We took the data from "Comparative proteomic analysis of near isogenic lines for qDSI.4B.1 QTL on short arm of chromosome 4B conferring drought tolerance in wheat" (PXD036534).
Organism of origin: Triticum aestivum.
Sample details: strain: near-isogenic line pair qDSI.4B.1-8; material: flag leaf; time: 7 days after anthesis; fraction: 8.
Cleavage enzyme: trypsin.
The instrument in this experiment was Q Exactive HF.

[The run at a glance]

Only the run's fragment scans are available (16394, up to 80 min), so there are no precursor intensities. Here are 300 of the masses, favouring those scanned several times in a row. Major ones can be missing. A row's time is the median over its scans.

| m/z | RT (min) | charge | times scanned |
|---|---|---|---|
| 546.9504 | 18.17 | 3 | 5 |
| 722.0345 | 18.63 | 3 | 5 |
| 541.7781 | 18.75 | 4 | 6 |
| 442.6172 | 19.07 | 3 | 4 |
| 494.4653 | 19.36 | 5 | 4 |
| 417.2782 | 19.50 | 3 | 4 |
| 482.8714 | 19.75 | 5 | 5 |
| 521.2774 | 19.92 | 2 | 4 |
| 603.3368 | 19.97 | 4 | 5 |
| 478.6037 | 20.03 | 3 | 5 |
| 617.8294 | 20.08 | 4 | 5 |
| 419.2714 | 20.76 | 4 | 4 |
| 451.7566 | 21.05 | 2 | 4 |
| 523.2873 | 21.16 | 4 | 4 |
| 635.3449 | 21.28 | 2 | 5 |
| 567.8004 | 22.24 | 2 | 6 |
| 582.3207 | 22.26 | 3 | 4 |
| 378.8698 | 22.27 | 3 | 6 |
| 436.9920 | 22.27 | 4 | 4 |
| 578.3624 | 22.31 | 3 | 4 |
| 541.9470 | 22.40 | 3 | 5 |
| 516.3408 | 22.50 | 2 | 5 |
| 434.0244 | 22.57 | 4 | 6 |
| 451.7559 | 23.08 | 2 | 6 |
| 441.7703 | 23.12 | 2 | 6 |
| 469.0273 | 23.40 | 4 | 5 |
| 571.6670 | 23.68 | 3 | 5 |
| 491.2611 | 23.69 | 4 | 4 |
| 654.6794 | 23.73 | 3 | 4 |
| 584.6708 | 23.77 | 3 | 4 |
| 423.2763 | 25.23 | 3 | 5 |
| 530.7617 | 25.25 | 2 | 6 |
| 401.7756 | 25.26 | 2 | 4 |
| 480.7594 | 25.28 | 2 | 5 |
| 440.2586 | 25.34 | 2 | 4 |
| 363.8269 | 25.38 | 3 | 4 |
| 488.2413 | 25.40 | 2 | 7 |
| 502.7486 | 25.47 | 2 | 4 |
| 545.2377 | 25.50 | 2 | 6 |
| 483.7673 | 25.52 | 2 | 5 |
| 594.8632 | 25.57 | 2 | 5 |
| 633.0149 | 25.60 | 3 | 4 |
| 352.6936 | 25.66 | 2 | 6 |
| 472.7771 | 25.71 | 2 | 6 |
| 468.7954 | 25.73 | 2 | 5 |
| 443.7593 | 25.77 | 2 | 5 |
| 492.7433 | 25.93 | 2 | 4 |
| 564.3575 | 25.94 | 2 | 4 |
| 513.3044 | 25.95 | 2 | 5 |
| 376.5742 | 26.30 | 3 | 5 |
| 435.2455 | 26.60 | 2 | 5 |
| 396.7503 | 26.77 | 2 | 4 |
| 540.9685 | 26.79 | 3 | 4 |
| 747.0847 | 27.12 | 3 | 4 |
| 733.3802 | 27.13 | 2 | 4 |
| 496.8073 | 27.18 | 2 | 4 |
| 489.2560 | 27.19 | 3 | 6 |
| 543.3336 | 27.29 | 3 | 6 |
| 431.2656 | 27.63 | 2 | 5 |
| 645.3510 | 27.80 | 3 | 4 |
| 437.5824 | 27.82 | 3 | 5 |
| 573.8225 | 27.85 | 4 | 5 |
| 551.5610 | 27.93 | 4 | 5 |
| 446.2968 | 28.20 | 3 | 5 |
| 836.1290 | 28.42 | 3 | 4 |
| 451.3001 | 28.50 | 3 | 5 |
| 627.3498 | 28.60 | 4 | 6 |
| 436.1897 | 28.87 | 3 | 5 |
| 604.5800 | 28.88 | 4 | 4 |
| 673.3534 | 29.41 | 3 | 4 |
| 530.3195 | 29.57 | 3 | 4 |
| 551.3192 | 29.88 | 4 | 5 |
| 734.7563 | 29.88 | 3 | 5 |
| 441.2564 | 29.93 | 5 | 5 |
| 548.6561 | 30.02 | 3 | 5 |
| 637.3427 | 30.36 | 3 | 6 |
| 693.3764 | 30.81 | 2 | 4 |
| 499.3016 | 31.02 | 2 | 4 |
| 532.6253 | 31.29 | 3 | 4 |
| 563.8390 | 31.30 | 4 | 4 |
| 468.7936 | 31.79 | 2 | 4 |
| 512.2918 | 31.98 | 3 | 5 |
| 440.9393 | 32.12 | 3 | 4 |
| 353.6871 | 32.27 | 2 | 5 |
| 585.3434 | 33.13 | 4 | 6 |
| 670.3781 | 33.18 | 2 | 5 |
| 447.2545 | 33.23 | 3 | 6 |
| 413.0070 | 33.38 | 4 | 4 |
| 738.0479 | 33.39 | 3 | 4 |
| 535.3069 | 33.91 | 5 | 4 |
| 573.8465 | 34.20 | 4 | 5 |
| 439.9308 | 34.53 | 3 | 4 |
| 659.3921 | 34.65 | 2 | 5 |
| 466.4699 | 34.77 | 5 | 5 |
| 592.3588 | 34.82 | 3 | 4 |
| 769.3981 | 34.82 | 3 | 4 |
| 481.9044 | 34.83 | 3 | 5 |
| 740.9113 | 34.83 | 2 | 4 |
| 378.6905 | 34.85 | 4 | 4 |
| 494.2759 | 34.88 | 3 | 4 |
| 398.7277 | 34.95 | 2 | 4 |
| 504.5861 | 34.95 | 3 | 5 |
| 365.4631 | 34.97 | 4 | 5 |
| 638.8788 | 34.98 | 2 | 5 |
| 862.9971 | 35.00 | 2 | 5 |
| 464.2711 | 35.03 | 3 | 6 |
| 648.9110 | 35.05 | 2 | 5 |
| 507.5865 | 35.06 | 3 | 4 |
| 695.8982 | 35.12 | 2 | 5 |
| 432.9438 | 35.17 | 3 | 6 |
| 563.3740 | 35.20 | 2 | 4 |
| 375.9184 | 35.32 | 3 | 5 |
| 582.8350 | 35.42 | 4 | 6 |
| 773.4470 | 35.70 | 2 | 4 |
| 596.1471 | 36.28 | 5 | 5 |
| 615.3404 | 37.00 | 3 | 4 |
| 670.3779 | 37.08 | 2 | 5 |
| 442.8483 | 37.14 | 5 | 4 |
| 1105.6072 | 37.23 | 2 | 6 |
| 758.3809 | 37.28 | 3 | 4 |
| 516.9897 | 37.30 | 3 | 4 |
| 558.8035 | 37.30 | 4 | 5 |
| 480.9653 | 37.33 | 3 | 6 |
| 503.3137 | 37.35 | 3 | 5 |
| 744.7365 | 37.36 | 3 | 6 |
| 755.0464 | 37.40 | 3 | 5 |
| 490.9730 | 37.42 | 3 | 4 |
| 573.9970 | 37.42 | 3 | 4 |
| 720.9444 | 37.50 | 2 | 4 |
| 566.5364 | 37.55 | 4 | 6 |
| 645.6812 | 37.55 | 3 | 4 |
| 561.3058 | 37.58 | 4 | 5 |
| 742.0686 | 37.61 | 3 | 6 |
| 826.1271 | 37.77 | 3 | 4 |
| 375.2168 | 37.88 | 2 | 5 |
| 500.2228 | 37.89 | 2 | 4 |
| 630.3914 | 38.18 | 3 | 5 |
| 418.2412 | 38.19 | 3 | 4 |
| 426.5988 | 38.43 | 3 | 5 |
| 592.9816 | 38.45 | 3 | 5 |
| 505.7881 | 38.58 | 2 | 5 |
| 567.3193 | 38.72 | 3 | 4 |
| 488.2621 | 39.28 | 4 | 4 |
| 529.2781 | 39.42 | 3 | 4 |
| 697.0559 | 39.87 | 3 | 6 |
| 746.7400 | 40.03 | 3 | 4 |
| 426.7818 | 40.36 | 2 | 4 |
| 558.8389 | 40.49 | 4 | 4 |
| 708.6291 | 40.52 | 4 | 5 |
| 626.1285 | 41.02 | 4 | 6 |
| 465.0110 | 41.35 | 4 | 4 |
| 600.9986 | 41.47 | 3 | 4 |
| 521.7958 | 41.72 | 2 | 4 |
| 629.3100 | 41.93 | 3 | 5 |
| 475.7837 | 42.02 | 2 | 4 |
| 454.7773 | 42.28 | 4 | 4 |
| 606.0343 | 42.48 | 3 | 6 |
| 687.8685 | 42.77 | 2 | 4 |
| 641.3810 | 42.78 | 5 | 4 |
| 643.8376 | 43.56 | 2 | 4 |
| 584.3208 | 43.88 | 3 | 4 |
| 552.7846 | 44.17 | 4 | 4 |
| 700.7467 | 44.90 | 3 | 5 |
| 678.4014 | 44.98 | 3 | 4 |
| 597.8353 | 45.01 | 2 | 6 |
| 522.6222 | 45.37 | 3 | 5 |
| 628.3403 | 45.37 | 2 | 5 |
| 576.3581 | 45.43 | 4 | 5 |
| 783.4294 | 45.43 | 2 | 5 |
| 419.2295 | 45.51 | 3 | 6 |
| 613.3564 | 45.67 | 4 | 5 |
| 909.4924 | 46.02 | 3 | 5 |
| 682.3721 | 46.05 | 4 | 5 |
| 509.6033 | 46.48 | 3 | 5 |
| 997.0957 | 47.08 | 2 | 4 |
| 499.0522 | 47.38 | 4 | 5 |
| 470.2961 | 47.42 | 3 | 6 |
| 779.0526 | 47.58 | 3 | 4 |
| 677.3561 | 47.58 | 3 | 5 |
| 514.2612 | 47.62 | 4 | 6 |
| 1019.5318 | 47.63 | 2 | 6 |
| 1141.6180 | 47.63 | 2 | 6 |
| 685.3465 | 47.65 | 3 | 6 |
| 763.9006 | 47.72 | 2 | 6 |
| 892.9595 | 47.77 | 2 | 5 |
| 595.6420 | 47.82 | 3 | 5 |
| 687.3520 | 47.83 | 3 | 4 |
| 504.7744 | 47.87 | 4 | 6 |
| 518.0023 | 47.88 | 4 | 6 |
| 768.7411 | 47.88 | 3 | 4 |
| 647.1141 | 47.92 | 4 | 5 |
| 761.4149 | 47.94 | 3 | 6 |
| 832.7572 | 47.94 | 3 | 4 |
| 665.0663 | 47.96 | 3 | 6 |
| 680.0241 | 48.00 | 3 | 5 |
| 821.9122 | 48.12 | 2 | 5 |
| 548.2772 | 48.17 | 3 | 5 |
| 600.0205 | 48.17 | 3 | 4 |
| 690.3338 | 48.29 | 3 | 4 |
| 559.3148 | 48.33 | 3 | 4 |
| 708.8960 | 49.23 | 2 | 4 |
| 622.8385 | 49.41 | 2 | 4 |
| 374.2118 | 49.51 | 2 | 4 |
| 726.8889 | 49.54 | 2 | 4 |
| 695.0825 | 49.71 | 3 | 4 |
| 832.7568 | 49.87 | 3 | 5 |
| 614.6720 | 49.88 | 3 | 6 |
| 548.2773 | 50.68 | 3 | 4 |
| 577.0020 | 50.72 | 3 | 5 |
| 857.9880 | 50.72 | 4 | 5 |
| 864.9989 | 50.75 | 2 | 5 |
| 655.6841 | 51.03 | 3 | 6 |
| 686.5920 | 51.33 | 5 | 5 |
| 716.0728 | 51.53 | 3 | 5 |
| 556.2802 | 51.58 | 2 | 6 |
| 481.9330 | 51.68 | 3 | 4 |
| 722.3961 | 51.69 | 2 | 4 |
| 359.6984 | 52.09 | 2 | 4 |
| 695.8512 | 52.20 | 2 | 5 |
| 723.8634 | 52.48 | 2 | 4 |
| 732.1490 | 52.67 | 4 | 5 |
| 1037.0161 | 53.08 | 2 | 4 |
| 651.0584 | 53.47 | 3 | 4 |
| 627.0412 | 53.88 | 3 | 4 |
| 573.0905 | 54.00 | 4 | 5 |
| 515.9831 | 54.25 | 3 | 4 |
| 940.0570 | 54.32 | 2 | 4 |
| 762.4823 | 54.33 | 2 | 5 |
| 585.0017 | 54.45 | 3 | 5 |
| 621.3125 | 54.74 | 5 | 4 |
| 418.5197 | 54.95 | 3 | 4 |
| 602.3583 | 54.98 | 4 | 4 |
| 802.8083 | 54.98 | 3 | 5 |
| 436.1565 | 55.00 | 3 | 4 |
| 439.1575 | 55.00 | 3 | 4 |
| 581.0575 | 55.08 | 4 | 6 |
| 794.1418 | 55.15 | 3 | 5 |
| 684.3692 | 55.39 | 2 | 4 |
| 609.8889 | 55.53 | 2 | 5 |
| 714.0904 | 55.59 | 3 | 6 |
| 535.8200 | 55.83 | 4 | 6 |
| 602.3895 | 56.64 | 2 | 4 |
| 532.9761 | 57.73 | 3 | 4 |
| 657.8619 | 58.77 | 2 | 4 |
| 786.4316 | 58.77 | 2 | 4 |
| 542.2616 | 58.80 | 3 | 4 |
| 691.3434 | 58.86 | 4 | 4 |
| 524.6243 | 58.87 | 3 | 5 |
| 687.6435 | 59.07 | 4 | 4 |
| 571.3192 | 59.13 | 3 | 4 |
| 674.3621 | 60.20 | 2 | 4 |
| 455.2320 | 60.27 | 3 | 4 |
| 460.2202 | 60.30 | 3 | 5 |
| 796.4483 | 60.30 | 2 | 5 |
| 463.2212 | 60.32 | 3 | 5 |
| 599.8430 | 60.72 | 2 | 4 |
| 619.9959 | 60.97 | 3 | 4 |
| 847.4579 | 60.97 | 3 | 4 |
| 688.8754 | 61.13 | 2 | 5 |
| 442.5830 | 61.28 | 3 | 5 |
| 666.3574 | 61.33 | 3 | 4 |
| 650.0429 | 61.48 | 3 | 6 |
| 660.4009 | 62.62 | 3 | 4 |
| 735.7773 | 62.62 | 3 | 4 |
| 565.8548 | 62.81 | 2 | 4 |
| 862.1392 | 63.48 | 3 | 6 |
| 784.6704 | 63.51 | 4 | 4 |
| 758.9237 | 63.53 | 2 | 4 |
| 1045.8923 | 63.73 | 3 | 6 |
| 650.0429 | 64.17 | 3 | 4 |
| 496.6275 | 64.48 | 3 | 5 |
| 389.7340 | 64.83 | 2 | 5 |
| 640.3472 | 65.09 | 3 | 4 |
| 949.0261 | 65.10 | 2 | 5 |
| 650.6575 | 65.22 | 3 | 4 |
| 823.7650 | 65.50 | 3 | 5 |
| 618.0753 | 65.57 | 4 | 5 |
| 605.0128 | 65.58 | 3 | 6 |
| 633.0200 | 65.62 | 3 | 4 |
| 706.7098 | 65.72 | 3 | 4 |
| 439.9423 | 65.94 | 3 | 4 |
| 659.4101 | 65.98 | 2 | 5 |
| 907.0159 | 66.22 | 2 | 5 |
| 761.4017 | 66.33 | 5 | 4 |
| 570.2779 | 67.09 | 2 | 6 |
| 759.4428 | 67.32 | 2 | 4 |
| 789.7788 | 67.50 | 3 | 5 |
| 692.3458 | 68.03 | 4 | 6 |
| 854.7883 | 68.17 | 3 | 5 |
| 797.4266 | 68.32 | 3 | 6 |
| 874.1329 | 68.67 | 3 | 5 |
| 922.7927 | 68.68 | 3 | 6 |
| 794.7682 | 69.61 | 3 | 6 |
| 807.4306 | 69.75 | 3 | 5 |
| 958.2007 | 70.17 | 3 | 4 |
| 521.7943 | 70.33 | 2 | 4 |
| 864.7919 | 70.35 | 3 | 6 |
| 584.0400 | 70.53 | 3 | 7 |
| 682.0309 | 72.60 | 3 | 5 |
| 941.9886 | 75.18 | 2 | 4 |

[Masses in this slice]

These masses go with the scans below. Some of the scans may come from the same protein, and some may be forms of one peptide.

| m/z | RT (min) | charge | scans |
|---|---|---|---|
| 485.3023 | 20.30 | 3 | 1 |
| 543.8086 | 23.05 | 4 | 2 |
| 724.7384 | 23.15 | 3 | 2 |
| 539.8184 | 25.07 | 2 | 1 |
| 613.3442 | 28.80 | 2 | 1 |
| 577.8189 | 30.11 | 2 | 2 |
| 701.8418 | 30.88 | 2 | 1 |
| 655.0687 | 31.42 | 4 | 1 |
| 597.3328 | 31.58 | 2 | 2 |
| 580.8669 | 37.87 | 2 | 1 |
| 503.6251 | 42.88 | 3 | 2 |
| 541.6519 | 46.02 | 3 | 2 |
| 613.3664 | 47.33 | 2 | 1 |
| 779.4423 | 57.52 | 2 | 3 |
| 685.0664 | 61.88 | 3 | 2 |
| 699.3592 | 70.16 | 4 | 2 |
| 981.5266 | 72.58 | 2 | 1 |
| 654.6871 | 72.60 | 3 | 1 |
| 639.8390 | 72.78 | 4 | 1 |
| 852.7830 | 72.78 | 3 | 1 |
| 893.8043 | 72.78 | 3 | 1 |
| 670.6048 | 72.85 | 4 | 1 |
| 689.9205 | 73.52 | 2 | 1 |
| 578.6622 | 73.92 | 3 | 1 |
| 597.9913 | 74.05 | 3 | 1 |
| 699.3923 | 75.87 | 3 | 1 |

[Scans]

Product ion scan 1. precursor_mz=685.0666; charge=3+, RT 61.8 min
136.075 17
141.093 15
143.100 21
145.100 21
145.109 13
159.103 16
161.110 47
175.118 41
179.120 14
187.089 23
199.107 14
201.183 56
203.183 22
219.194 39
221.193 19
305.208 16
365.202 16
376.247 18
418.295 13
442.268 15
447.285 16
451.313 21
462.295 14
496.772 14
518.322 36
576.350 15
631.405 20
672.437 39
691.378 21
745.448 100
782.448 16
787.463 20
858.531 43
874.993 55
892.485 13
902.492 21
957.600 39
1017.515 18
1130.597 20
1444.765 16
Labelled peaks: y1 +R (175.118), y6 (672.437), y7 +D (787.463), y8 +D (902.492), y9 +D (1017.515), y10 +L (1130.597), b2²⁺ +(+304.21)-WK(+304.21) (462.295), b4²⁺ +LD (576.350), b6²⁺ +DD (691.378), intact tag (305.208)
Top hit: (+304.21)-WK(+304.21)LDDDISIIAR (secure)

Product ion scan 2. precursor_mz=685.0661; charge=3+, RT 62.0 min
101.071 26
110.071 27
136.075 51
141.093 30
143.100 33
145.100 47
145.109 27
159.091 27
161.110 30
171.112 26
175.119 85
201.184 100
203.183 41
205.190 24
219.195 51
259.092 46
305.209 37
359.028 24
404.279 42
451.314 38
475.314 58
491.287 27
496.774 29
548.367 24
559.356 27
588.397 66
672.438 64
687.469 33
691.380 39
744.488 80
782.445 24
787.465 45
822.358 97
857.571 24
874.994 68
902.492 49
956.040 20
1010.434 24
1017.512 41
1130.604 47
The same precursor as scan 1 and at about the same time. The peaks in common include scan 1's b6²⁺, y1, y6, y7, y8, y9 and y10.
Labelled peaks: y1 +R (175.119), y5 (559.356), y6 +I (672.438), y7 +D (787.465), y8 +D (902.492), y9 +D (1017.512), y10 +L (1130.604), b1 +(+304.21)-W (491.287), b6²⁺ (691.380), immonium W (159.091)
Top hit: (+304.21)-WK(+304.21)LDDDISIIAR (secure)
Probably co-isolated: (+304.21)-VALVGLGQSTPSTAAAC(+45.99)R, 3+, precursor 684.70. Ions: b2 (475.314), b3 (588.397), b4 (687.469), b5 (744.488), y8 (822.358), b6 (857.571), y10 (1010.434)

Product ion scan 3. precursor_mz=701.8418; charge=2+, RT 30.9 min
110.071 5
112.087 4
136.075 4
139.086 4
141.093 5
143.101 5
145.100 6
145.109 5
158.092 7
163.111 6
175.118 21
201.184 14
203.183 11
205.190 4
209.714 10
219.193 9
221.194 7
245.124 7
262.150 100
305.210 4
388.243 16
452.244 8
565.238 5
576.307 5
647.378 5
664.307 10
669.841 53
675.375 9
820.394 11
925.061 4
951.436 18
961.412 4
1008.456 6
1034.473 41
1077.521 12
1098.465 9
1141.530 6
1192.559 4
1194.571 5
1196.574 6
Labelled peaks: y1 +R (175.118), y2 +S (262.150), y5 +GMD (565.238), y6 +V (664.307), y8 +GV (820.394), y9 +M (951.436), b1 +(+304.21)-M(+15.99) (452.244), b8 (1141.530), y1-NH3 (158.092), y2-NH3 (245.124), b3-CH4SO (576.307), b4-CH4SO (675.375), precursor-CH4SO²⁺ (669.841), immonium R-NH3 (112.087), intact tag (305.210)
Top hit: (+304.21)-M(+15.99)MGVVGMDSR (secure)

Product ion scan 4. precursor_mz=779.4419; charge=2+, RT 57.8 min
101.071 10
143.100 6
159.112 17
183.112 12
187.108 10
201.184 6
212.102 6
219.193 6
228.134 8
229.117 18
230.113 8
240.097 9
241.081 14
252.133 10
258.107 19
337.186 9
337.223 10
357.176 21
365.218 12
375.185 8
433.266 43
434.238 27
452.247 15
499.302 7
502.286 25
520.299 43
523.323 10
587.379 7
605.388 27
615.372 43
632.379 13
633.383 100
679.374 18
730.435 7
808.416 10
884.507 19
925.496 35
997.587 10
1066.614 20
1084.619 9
Labelled peaks: nothing assigned
Top hit: unidentified

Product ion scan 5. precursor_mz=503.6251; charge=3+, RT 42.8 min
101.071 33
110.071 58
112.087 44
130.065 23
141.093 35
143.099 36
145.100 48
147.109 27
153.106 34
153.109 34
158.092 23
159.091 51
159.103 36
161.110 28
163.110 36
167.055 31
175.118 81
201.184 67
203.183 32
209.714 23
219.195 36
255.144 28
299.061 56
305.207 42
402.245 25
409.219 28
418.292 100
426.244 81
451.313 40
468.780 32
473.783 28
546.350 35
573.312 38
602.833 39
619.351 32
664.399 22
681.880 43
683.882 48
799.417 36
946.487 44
Labelled peaks: y1 +R (175.118), y4 +PGP (426.244), y5 +F (573.312), b1 +(+304.21)-L (418.292), b2 +Q (546.350), b5²⁺ +FSR (468.780), b8²⁺ +FPG (619.351), y1-NH3 (158.092), y2-NH3 (255.144), y4-NH3 (409.219), y7-NH3 (799.417), y8-NH3 (946.487), immonium Q (101.071), immonium R-NH3 (112.087)
Top hit: (+304.21)-LQFSRFPGPR (secure)

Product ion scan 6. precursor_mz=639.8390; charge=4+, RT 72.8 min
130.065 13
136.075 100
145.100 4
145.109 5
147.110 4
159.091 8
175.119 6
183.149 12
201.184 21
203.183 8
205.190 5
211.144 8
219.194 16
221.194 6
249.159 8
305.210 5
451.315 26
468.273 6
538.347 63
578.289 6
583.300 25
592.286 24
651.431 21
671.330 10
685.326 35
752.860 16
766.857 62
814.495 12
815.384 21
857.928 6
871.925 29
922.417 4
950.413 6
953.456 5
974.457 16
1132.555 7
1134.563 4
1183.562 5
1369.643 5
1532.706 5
Labelled peaks: y1 +K(+304.21) (451.315), y2 +S (538.347), y3 +L (651.431), y4 +Y (814.495), b1 +(+304.21)-Y (468.273), b2 +D (583.300), b6 (1183.562), b6²⁺ (592.286), b7 +W (1369.643), b7²⁺ (685.326), b8 +Y (1532.706), b8²⁺ (766.857), b9²⁺ +P (815.384), b10²⁺ +L (871.925), b11²⁺ +Y (953.456), internal PL-CO (183.149), internal PL (211.144), immonium Y (136.075), immonium W (159.091), intact tag (305.210)
Top hit: (+304.21)-YDWREEWYPLYLSK(+304.21) (secure)

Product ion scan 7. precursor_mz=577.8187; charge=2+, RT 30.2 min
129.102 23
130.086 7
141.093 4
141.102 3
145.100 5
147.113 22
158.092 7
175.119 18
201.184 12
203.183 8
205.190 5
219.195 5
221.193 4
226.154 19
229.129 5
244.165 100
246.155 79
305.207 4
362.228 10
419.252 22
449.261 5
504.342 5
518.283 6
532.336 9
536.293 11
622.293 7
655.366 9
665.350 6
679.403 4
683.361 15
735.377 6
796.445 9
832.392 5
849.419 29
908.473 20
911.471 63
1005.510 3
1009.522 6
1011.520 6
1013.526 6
Labelled peaks: y1 +R (175.119), y2 +A (246.155), y5 +FND (622.293), y6 +I (735.377), b1 +(+304.21)-N (419.252), b2 +I (532.336), b3 +F (679.403), b5 +ND (908.473), y1-NH3 (158.092), y2-NH3 (229.129), a2 (504.342)
Top hit: (+304.21)-NIFNDAR picked at isotope +1 (secure)

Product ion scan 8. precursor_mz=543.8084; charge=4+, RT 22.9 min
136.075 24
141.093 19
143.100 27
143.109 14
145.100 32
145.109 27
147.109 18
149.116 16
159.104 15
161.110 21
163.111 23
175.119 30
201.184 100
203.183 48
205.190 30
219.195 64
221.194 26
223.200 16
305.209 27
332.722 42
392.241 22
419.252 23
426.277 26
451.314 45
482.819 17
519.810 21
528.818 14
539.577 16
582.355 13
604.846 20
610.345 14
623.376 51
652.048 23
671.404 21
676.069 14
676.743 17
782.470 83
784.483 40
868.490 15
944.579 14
Labelled peaks: y1 +K(+304.21) (451.314), b1 +(+304.21)-S (392.241), b4²⁺ +K(+304.21)MT (528.818), b5²⁺ +Y (610.345), b4-H2O²⁺ (519.810), immonium Y (136.075)
Top hit: (+304.21)-SK(+304.21)MTYASTNEK(+304.21) (probable)

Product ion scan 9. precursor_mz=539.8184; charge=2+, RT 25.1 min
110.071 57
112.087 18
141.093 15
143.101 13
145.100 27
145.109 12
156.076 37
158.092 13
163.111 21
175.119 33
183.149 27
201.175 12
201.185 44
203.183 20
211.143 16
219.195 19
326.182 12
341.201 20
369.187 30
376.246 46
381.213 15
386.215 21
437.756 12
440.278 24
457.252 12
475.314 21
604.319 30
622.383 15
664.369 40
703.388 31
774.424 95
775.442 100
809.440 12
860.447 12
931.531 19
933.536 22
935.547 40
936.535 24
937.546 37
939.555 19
Labelled peaks: y1 +R (175.119), y4 +PGG (386.215), y5 +A (457.252), y6 +F (604.319), y7 +V (703.388), b1 +(+304.21)-A (376.246), b2 +V (475.314), b3 +F (622.383), y1-NH3 (158.092), y4-NH3 (369.187), immonium R-NH3 (112.087)
Top hit: (+304.21)-AVFAPGGR (secure)

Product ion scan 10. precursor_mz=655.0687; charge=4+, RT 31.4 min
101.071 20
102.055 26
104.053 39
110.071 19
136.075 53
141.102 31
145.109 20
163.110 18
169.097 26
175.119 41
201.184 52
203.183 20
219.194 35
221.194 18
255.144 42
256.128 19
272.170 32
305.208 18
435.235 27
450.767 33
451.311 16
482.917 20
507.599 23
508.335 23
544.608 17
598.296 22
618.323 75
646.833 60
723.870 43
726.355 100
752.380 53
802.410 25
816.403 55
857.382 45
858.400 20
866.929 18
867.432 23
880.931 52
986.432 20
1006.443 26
Labelled peaks: y1 +R (175.119), y2 +P (272.170), y3 +Y (435.235), y4 +Y (598.296), y6 +AG (726.355), y8 +EM (986.432), b5²⁺ (450.767), b8²⁺ +YGD (618.323), b9²⁺ +G (646.833), b11²⁺ +PG (723.870), b11³⁺ (482.917), b12²⁺ +G (752.380), b13²⁺ +Q (816.403), b13³⁺ (544.608), b14²⁺ +E (880.931), y2-NH3 (255.144), immonium Q (101.071), immonium E (102.055), immonium M (104.053), immonium Y (136.075)
Top hit: (+304.21)-RARPDYGDGPGGQEMAGYYPR (secure)

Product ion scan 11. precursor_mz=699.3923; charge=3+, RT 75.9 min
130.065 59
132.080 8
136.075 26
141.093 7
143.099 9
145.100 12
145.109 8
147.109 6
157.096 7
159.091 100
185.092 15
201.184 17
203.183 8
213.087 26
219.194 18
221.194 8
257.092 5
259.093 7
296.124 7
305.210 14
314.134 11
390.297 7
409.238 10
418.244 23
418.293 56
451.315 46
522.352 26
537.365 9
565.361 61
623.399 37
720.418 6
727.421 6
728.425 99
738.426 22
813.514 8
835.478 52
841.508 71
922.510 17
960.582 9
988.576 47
Labelled peaks: y1 +K(+304.21) (451.315), y2 +A (522.352), y3 +T (623.399), y4 +D (738.426), y5 +P (835.478), y5²⁺ (418.244), y6 +S (922.510), b1 +(+304.21)-I (418.293), b2 +F (565.361), b3 +Y (728.425), b4 +I (841.508), b5 +F (988.576), y4-H2O (720.418), y5-H2O²⁺ (409.238), a1 (390.297), a2 (537.365), a4 (813.514), a5 (960.582), internal SP-CO (157.096), internal SP (185.092), internal PD (213.087), internal PDT-H2O (296.124), internal PDT (314.134), immonium Y (136.075), immonium W (159.091), intact tag (305.210)
Top hit: (+304.21)-IFYIFWSPDTAK(+304.21) (secure)

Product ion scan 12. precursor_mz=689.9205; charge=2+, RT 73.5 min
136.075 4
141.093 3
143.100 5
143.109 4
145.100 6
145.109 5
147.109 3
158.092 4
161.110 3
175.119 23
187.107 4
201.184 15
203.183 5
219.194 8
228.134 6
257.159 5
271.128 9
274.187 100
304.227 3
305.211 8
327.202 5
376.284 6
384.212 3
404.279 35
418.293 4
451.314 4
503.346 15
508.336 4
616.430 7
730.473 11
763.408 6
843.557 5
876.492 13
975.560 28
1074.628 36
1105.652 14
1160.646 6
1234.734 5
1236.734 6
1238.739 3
Labelled peaks: y1 +R (175.119), y2 +V (274.187), y6 (763.408), y7 +L (876.492), y8 +V (975.560), b1 +(+304.21)-V (404.279), b2 +V (503.346), b3 +L (616.430), b4 +N (730.473), b5 +I (843.557), b7 +FD (1105.652), y1-NH3 (158.092), y2-NH3 (257.159), a1 (376.284), internal LN (228.134), internal VLN (327.202), intact tag (305.211)
Top hit: (+304.21)-VVLNIFDVR (secure)

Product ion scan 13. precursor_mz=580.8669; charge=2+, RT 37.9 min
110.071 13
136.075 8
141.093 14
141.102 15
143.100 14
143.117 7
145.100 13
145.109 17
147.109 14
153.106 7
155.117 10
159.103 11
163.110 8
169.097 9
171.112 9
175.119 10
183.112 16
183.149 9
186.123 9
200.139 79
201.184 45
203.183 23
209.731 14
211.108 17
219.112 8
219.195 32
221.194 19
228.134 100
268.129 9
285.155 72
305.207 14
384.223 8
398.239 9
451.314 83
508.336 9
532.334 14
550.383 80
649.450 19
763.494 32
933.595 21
Labelled peaks: y1 +K(+304.21) (451.314), y2 +V (550.383), y3 +V (649.450), y4 +N (763.494), y6 +GL (933.595), b2 +NL (228.134), b3 +G (285.155), b4 +L (398.239), b2-NH3 (211.108), b3-NH3 (268.129), a2 (200.139), internal LG-CO (143.117), internal LG (171.112), internal GLNV (384.223)
Top hit: NLGLNVVK(+304.21) (secure)

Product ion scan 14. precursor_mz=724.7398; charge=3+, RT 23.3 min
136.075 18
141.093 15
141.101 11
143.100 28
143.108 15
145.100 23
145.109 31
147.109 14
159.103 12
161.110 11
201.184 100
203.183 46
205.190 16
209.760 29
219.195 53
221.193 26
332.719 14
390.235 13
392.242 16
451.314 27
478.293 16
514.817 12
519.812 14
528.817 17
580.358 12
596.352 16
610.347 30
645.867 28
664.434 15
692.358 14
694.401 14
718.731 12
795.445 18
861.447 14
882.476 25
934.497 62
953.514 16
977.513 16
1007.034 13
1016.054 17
Same neutral mass as scan 8, in a different charge state and at about the same time. Shared peaks include scan 8's b1, b4²⁺, b5²⁺ and y1.
Labelled peaks: y1 +K(+304.21) (451.314), y2 +E (580.358), y3 +N (694.401), y4 +T (795.445), y5 +S (882.476), y6 +A (953.514), b1 +(+304.21)-S (392.242), b3²⁺ +K(+304.21)M (478.293), b4²⁺ +T (528.817), b5²⁺ +Y (610.347), b6²⁺ +A (645.867), b10²⁺ (861.447), b4-H2O²⁺ (519.812), precursor-H2O³⁺ (718.731), immonium Y (136.075)
Top hit: (+304.21)-SK(+304.21)MTYASTNEK(+304.21) (secure)

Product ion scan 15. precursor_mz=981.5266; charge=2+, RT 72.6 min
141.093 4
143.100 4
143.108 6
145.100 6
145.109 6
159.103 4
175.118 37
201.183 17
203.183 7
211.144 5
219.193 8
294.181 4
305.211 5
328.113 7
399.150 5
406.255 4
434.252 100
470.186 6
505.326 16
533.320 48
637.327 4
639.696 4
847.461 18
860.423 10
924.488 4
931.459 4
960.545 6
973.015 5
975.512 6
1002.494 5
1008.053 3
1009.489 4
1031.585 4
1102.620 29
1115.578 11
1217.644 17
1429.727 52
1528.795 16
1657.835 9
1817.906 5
Labelled peaks: y1 +R (175.118), y5 (637.327), y7 +PL (847.461), y8 +L (960.545), y9 +A (1031.585), y10 +A (1102.620), y11 +D (1217.644), y13 +PD (1429.727), y14 +V (1528.795), b1 +(+304.21)-E (434.252), b2 +V (533.320), b5 +PDD (860.423), b6 +A (931.459), b7 +A (1002.494), b8 +L (1115.578), a1 (406.255), a2 (505.326), precursor-NH3²⁺ (973.015), internal LP (211.144), internal PDD (328.113), internal PDDA (399.150), internal PDDAA (470.186), intact tag (305.211)
Top hit: (+304.21)-EVPDDAALPLTVFDR (secure)

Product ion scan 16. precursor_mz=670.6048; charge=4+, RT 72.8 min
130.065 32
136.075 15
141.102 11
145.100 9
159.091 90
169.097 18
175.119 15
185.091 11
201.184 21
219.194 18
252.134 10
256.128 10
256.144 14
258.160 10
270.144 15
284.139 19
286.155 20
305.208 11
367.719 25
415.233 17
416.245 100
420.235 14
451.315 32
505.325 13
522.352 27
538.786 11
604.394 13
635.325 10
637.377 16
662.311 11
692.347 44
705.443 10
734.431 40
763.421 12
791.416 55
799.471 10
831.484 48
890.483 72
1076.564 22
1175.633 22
Labelled peaks: y1 +K(+304.21) (451.315), y2 +A (522.352), y3 +D (637.377), y4 +P (734.431), y4²⁺ (367.719), y5 +P (831.484), y5²⁺ (416.245), b1 +(+304.21)-D (420.235), b3 +SQ (635.325), b4 +G (692.347), b5 +V (791.416), b6 +V (890.483), b7 +W (1076.564), b8 +V (1175.633), y2-NH3 (505.325), a5 (763.421), internal PA-CO (141.102), internal PA (169.097), internal SP (185.091), internal PAT-H2O (252.134), internal SPA (256.128), internal VW-CO (258.160), internal PAT (270.144), internal VW (286.155), immonium W (159.091)
Top hit: (+304.21)-DSQGVVWVWMSPATPPDAK(+304.21) (secure)

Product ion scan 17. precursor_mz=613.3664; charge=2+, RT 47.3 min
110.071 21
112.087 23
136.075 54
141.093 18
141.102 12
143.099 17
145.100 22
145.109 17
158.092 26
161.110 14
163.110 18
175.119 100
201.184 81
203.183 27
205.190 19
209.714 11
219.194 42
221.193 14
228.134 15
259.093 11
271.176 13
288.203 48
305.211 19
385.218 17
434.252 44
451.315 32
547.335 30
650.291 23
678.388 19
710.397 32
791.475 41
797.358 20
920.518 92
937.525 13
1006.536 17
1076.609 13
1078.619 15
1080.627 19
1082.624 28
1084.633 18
Labelled peaks: y1 +R (175.119), y2 +L (288.203), y5 +YLN (678.388), y6 +L (791.475), b1 +(+304.21)-E (434.252), b2 +L (547.335), b3 +Y (710.397), b5 +LN (937.525), y1-NH3 (158.092), y2-NH3 (271.176), y3-NH3 (385.218), internal LN (228.134), immonium R-NH3 (112.087), immonium Y (136.075), intact tag (305.211)
Top hit: (+304.21)-ELYLNLR picked at isotope +1 (probable)

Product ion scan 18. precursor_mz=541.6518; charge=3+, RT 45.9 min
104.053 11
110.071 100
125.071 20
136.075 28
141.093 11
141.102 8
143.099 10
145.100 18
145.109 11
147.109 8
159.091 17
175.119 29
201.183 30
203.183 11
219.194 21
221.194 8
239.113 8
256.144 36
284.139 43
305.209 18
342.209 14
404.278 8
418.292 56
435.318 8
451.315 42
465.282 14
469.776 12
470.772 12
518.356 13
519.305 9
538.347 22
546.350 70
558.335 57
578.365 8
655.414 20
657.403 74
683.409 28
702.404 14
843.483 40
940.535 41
Labelled peaks: y1 +R (175.119), y5 (558.335), y6 +V (657.403), y7 +W (843.483), y8 +P (940.535), y8²⁺ (470.772), b1 +(+304.21)-L (418.292), b2 +Q (546.350), b3 +H (683.409), b3²⁺ (342.209), a2 (518.356), a3 (655.414), internal PW-CO (256.144), internal PW (284.139), immonium H (110.071), immonium W (159.091), intact tag (305.209)
Top hit: (+304.21)-LQHPWVGIVNR (secure)

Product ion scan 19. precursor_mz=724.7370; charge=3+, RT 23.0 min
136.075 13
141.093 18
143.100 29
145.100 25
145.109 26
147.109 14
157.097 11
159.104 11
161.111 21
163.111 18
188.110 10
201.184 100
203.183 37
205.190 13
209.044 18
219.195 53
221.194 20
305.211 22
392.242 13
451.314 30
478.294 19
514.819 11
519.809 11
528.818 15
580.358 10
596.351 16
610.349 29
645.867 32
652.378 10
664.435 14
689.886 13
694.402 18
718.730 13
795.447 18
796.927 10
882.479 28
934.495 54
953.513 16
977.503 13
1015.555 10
The same precursor as scan 14 and at about the same time. Recurring here: that scan's b5²⁺, b6²⁺, y1, y2, y3, y4, y5 and y6.
Labelled peaks: y1 +K(+304.21) (451.314), y2 +E (580.358), y3 +N (694.402), y4 +T (795.447), y5 +S (882.479), y6 +A (953.513), b1 +(+304.21)-S (392.242), b3²⁺ +K(+304.21)M (478.294), b4²⁺ +T (528.818), b5²⁺ +Y (610.349), b6²⁺ +A (645.867), b9²⁺ +STN (796.927), b4-H2O²⁺ (519.809), precursor-H2O³⁺ (718.730), immonium Y (136.075), intact tag (305.211)
Top hit: (+304.21)-SK(+304.21)MTYASTNEK(+304.21) (secure)

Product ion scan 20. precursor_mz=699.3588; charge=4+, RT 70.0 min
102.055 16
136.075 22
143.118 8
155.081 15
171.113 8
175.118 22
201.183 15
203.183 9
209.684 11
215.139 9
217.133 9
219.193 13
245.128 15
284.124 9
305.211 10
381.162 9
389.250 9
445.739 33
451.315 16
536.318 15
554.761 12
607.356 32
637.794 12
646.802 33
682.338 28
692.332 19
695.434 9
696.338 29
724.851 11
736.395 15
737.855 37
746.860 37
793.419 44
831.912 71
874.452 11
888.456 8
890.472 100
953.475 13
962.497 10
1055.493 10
Labelled peaks: nothing assigned
Top hit: unidentified

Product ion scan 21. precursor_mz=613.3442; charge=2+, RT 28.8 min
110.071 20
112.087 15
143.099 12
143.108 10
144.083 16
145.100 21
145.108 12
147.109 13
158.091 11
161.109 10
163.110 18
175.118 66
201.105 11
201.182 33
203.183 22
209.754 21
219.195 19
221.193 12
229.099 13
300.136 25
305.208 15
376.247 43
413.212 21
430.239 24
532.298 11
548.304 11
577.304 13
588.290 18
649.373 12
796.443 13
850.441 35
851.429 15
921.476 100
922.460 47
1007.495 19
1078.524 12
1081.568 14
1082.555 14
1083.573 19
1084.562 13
Labelled peaks: y1 +R (175.118), y4 +PAS (430.239), y5 +F (577.304), y8 +SSV (850.441), b1 +(+304.21)-A (376.247), b4 +SSV (649.373), b5 +F (796.443), y1-NH3 (158.091), y4-NH3 (413.212), b3-H2O (532.298), immonium R-NH3 (112.087), intact tag (305.208)
Top hit: (+304.21)-ASSVFPASR (secure)

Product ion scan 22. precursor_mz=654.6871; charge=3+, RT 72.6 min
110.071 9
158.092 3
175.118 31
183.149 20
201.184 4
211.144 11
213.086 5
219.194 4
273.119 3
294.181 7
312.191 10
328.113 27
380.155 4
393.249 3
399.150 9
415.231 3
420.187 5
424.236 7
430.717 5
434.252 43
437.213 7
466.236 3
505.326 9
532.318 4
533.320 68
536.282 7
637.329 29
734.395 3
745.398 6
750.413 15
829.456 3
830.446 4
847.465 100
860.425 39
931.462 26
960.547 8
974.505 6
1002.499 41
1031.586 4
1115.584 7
Same neutral mass as scan 15, in a different charge state and at about the same time. Shared peaks include scan 15's b6, b7, b8, y1, y5, y7, y8 and y9.
Labelled peaks: y1 +R (175.118), y3 +FD (437.213), y4 +V (536.282), y5 +T (637.329), y6 +L (750.413), y7 +P (847.465), y7²⁺ (424.236), y8 +L (960.547), y9 +A (1031.586), b1 +(+304.21)-E (434.252), b2 +V (533.320), b4 +PD (745.398), b5 +D (860.425), b6 +A (931.462), b7 +A (1002.499), b8 +L (1115.584), y1-NH3 (158.092), y2-NH3 (273.119), y3-NH3 (420.187), y7-H2O (829.456), y7-H2O²⁺ (415.231), a2 (505.326), a7 (974.505), internal LP-CO (183.149), internal LP (211.144), internal PD (213.086), internal PLT-H2O (294.181), internal PLT (312.191), internal PDD (328.113), internal PDDA (399.150)
Top hit: (+304.21)-EVPDDAALPLTVFDR (secure)

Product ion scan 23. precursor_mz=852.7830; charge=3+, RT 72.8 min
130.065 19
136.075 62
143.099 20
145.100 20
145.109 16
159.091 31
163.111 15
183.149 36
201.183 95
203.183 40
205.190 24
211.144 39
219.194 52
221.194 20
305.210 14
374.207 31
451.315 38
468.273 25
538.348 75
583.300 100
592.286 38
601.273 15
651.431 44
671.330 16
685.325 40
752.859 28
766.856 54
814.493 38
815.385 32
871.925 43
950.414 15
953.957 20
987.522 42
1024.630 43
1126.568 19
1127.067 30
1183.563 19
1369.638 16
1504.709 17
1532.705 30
The same neutral mass as scan 6, in a different charge state and at about the same time. Shared peaks include scan 6's b8, b8²⁺, b9²⁺, b10²⁺, y1, y2, y3 and y4.
Labelled peaks: y1 +K(+304.21) (451.315), y2 +S (538.348), y3 +L (651.431), y4 +Y (814.493), y6 +PL (1024.630), y12²⁺ (987.522), b1 +(+304.21)-Y (468.273), b2 +D (583.300), b6 (1183.563), b6²⁺ (592.286), b7 +W (1369.638), b7²⁺ (685.325), b8 +Y (1532.705), b8²⁺ (766.856), b9²⁺ +P (815.385), b10²⁺ +L (871.925), a8 (1504.709), internal PL-CO (183.149), internal PL (211.144), internal YPL (374.207), internal WREE (601.273), immonium Y (136.075), immonium W (159.091), intact tag (305.210)
Top hit: (+304.21)-YDWREEWYPLYLSK(+304.21) (secure)

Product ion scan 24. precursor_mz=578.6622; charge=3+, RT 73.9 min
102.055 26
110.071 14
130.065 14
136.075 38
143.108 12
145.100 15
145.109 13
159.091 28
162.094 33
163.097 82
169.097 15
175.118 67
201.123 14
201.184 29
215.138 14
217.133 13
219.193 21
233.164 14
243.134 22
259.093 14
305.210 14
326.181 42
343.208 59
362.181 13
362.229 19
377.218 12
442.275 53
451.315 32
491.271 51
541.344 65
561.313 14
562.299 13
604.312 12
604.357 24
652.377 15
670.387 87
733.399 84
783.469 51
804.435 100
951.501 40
Labelled peaks: y1 +R (175.118), y3 +PA (343.208), y4 +V (442.275), y5 +V (541.344), y6 +E (670.387), y7 +L (783.469), b1 +(+304.21)-G (362.229), b2 +E (491.271), b3 +L (604.357), b4 +E (733.399), b5 +A (804.435), b6 +F (951.501), y3-NH3 (326.181), y6-H2O (652.377), internal PA (169.097), internal EL-CO (215.138), internal EL (243.134), immonium E (102.055), intact tag (305.210)
Top hit: (+304.21)-GELEAFLEVVPAR (secure)

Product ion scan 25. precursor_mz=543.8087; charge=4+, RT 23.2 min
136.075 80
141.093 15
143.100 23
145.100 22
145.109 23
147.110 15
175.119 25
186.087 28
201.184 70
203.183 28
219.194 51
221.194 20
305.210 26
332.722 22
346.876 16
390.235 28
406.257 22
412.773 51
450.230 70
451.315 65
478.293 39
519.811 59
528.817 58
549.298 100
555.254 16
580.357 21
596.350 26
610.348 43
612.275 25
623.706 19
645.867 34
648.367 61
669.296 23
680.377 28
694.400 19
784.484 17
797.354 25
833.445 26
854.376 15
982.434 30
The same precursor as scan 8 and at about the same time. The peaks in common include scan 8's b4²⁺, b5²⁺ and y1.
Labelled peaks: y1 +K(+304.21) (451.315), y2 +E (580.357), y3 +N (694.400), b2²⁺ +(+304.21)-SK(+304.21) (412.773), b3²⁺ +M (478.293), b4²⁺ +T (528.817), b5²⁺ +Y (610.348), b6²⁺ +A (645.867), b4-H2O²⁺ (519.811), b7-H2O²⁺ (680.377), immonium Y (136.075), intact tag (305.210)
Top hit: (+304.21)-SK(+304.21)MTYASTNEK(+304.21) (secure)

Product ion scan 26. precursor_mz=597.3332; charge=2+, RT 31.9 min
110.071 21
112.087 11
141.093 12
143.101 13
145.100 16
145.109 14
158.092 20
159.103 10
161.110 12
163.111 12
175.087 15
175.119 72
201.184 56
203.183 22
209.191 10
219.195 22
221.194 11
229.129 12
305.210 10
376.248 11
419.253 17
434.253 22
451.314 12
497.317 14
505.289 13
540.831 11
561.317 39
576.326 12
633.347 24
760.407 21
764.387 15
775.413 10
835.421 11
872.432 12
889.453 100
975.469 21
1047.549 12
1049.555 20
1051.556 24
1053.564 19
Labelled peaks: y1 +R (175.119), y5 (561.317), y7 +VD (775.413), b1 +(+304.21)-N (419.253), b3 +VD (633.347), b4 +M (764.387), y1-NH3 (158.092), y2-NH3 (229.129), immonium R-NH3 (112.087), intact tag (305.210)
Top hit: (+304.21)-NVDMLAAR (secure)

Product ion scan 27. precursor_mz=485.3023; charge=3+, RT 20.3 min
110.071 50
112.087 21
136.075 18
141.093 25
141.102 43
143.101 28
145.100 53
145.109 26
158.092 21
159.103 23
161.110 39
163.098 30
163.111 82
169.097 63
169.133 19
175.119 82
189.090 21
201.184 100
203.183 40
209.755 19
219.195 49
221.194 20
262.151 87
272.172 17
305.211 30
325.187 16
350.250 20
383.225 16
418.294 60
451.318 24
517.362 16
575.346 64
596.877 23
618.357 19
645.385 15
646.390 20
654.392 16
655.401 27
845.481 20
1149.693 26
Labelled peaks: y1 +R (175.119), y2 +S (262.151), b1 +(+304.21)-L (418.294), b2 +V (517.362), b5²⁺ +NK(+304.21)E (596.877), y1-NH3 (158.092), immonium R-NH3 (112.087), intact tag (305.211)
Top hit: (+304.21)-LVNK(+304.21)ESR (probable)

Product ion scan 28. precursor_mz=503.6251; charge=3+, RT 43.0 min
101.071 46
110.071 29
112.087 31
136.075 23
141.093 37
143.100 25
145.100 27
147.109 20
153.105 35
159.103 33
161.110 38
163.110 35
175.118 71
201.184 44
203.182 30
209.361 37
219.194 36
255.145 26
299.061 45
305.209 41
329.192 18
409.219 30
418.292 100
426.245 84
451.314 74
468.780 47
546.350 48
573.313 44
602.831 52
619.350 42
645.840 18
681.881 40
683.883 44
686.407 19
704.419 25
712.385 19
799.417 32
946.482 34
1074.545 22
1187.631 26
Same precursor as scan 5 and at about the same time. Recurring here: scan 5's b1, b2, b5²⁺, b8²⁺, y1, y4 and y5.
Labelled peaks: y1 +R (175.118), y3 +GP (329.192), y4 +P (426.245), y5 +F (573.313), b1 +(+304.21)-L (418.292), b2 +Q (546.350), b5²⁺ +FSR (468.780), b8²⁺ +FPG (619.350), y2-NH3 (255.145), y4-NH3 (409.219), y6-NH3 (712.385), y7-NH3 (799.417), y8-NH3 (946.482), y9-NH3 (1074.545), immonium Q (101.071), immonium R-NH3 (112.087), intact tag (305.209)
Top hit: (+304.21)-LQFSRFPGPR (secure)

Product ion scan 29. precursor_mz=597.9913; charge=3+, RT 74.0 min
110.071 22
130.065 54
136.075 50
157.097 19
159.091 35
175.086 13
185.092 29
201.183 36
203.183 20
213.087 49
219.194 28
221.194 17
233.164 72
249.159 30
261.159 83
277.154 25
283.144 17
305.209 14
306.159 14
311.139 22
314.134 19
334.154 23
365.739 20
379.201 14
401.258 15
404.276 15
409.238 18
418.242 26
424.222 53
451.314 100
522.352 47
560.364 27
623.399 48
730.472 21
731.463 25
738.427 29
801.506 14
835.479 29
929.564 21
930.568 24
Compared with scan 11, the neutral mass is about 304.20 Da lighter. Recurring here: that scan's y1, y2, y3, y4, y5 and y5²⁺. Moved by the same mass: scan 11's b2 to 261.159, b3 to 424.222.
Labelled peaks: y1 +K(+304.21) (451.314), y2 +A (522.352), y3 +T (623.399), y4 +D (738.427), y5 +P (835.479), y5²⁺ (418.242), b2 +IF (261.159), b3 +Y (424.222), y5-H2O²⁺ (409.238), a2 (233.164), internal SP-CO (157.097), internal SP (185.092), internal PD (213.087), internal YI-CO (249.159), internal YI (277.154), internal FY-CO (283.144), internal FW-CO (306.159), internal FY (311.139), internal PDT (314.134), internal FW (334.154), immonium Y (136.075), immonium W (159.091), intact tag (305.209)
Top hit: IFYIFWSPDTAK(+304.21) (secure)

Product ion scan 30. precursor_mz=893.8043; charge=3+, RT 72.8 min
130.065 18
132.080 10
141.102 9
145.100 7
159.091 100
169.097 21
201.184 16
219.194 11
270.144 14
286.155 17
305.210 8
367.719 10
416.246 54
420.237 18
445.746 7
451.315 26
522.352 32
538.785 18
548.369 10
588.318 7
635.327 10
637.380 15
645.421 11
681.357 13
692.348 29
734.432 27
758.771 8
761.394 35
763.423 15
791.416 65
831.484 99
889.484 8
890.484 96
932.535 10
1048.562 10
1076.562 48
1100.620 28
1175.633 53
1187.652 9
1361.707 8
The same neutral mass as scan 16, at another charge and at about the same time. Shared peaks include scan 16's b8, y1, y2, y3, y4, y4²⁺, y5 and y5²⁺.
Labelled peaks: y1 +K(+304.21) (451.315), y2 +A (522.352), y3 +D (637.380), y4 +P (734.432), y4²⁺ (367.719), y5 +P (831.484), y5²⁺ (416.246), y6 +T (932.535), y8 +PA (1100.620), y9 +S (1187.652), b1 +(+304.21)-D (420.237), b3 +SQ (635.327), b4 +G (692.348), b5 +V (791.416), b6 +V (890.484), b7 +W (1076.562), b8 +V (1175.633), b9 +W (1361.707), a5 (763.423), a7 (1048.562), internal PA-CO (141.102), internal PA (169.097), internal PAT (270.144), internal VW (286.155), immonium W (159.091), intact tag (305.210)
Top hit: (+304.21)-DSQGVVWVWMSPATPPDAK(+304.21) (secure)

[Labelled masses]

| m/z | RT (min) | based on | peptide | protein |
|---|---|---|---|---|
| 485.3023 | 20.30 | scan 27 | (+304.21)-LVNK(+304.21)ESR | RRM domain-containing protein (A0A3B6TJ86) |
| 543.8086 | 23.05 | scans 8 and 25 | (+304.21)-SK(+304.21)MTYASTNEK(+304.21) | ADF-H domain-containing protein (A0A1D5ZLT8) |
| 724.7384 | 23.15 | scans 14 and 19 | (+304.21)-SK(+304.21)MTYASTNEK(+304.21) | ADF-H domain-containing protein (A0A1D5ZLT8) |
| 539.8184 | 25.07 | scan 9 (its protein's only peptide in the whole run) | (+304.21)-AVFAPGGR | Glutathione hydrolase (A0A3B6FGR2) (rests on one peptide) |
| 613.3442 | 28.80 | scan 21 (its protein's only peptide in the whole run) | (+304.21)-ASSVFPASR | NAD-dependent epimerase/dehydratase domain-containing protein (A0A3B6PW33) (rests on one peptide) |
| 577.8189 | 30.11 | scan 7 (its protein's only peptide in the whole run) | (+304.21)-NIFNDAR picked at isotope +1 | Aspartate aminotransferase (A0A3B6NVU6) (rests on one peptide) |
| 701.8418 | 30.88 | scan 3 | (+304.21)-M(+15.99)MGVVGMDSR | RRM domain-containing protein (A0A3B6TJ86) |
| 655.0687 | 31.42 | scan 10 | (+304.21)-RARPDYGDGPGGQEMAGYYPR | RRM domain-containing protein (A0A3B6TJ86) |
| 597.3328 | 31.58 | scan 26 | (+304.21)-NVDMLAAR | Dynamin-related protein 1C (W5ERE6) |
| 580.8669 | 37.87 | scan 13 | NLGLNVVK(+304.21) | ACT domain-containing protein ACR (A0A9R1M6K9) |
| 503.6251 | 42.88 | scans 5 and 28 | (+304.21)-LQFSRFPGPR | RRM domain-containing protein (A0A3B6TJ86) |
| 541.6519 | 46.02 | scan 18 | (+304.21)-LQHPWVGIVNR | Dynamin-related protein 1C (W5ERE6) |
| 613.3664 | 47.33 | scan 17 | (+304.21)-ELYLNLR picked at isotope +1 | Rieske domain-containing protein (A0A3B6NVK8) |
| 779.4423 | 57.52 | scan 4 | not assigned | - |
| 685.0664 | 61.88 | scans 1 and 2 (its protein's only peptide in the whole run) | (+304.21)-WK(+304.21)LDDDISIIAR | Eukaryotic translation initiation factor 3 subunit D (A0A3B5Z5F1) (rests on one peptide) |
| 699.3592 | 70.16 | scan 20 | not assigned | - |
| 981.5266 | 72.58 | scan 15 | (+304.21)-EVPDDAALPLTVFDR | Rieske domain-containing protein (A0A3B6NVK8) |
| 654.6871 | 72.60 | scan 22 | (+304.21)-EVPDDAALPLTVFDR | Rieske domain-containing protein (A0A3B6NVK8) |
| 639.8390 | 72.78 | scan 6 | (+304.21)-YDWREEWYPLYLSK(+304.21) | Rieske domain-containing protein (A0A3B6NVK8) |
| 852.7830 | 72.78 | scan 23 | (+304.21)-YDWREEWYPLYLSK(+304.21) | Rieske domain-containing protein (A0A3B6NVK8) |
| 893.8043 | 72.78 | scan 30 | (+304.21)-DSQGVVWVWMSPATPPDAK(+304.21) | Rieske domain-containing protein (A0A3B6NVK8) |
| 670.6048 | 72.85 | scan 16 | (+304.21)-DSQGVVWVWMSPATPPDAK(+304.21) | Rieske domain-containing protein (A0A3B6NVK8) |
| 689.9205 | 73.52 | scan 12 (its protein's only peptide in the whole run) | (+304.21)-VVLNIFDVR | Eukaryotic translation initiation factor 3 subunit B (A0A9R1K7L8) (rests on one peptide) |
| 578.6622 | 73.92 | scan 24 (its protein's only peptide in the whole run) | (+304.21)-GELEAFLEVVPAR | AAA+ ATPase domain-containing protein (A0A3B5ZP59) (rests on one peptide) |
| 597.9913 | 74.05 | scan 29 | IFYIFWSPDTAK(+304.21) | ADF-H domain-containing protein (A0A1D5ZLT8) |
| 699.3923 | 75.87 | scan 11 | (+304.21)-IFYIFWSPDTAK(+304.21) | ADF-H domain-containing protein (A0A1D5ZLT8) |

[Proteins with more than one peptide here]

- Scans 3, 5, 10, 27 and 28: 4 peptides of RRM domain-containing protein (LOC123164316, A0A3B6TJ86). These scans cover residues 78-98, 160-169, 218-224 and 268-277 of its 286 residues.
- Scans 6, 15, 16, 17, 22, 23 and 30: 4 peptides of Rieske domain-containing protein (LOC123128736, A0A3B6NVK8). These scans cover residues 88-116, 192-210 and 388-394 of its 544 residues.
- Scans 8, 11, 14, 19, 25 and 29: 2 peptides of ADF-H domain-containing protein (LOC123105663, A0A1D5ZLT8). These scans cover residues 84-95 and 98-108 of its 138 residues.
- Scans 18 and 26: 2 peptides of Dynamin-related protein 1C (LOC123095883, W5ERE6). These scans cover residues 234-244 and 252-259 of its 610 residues.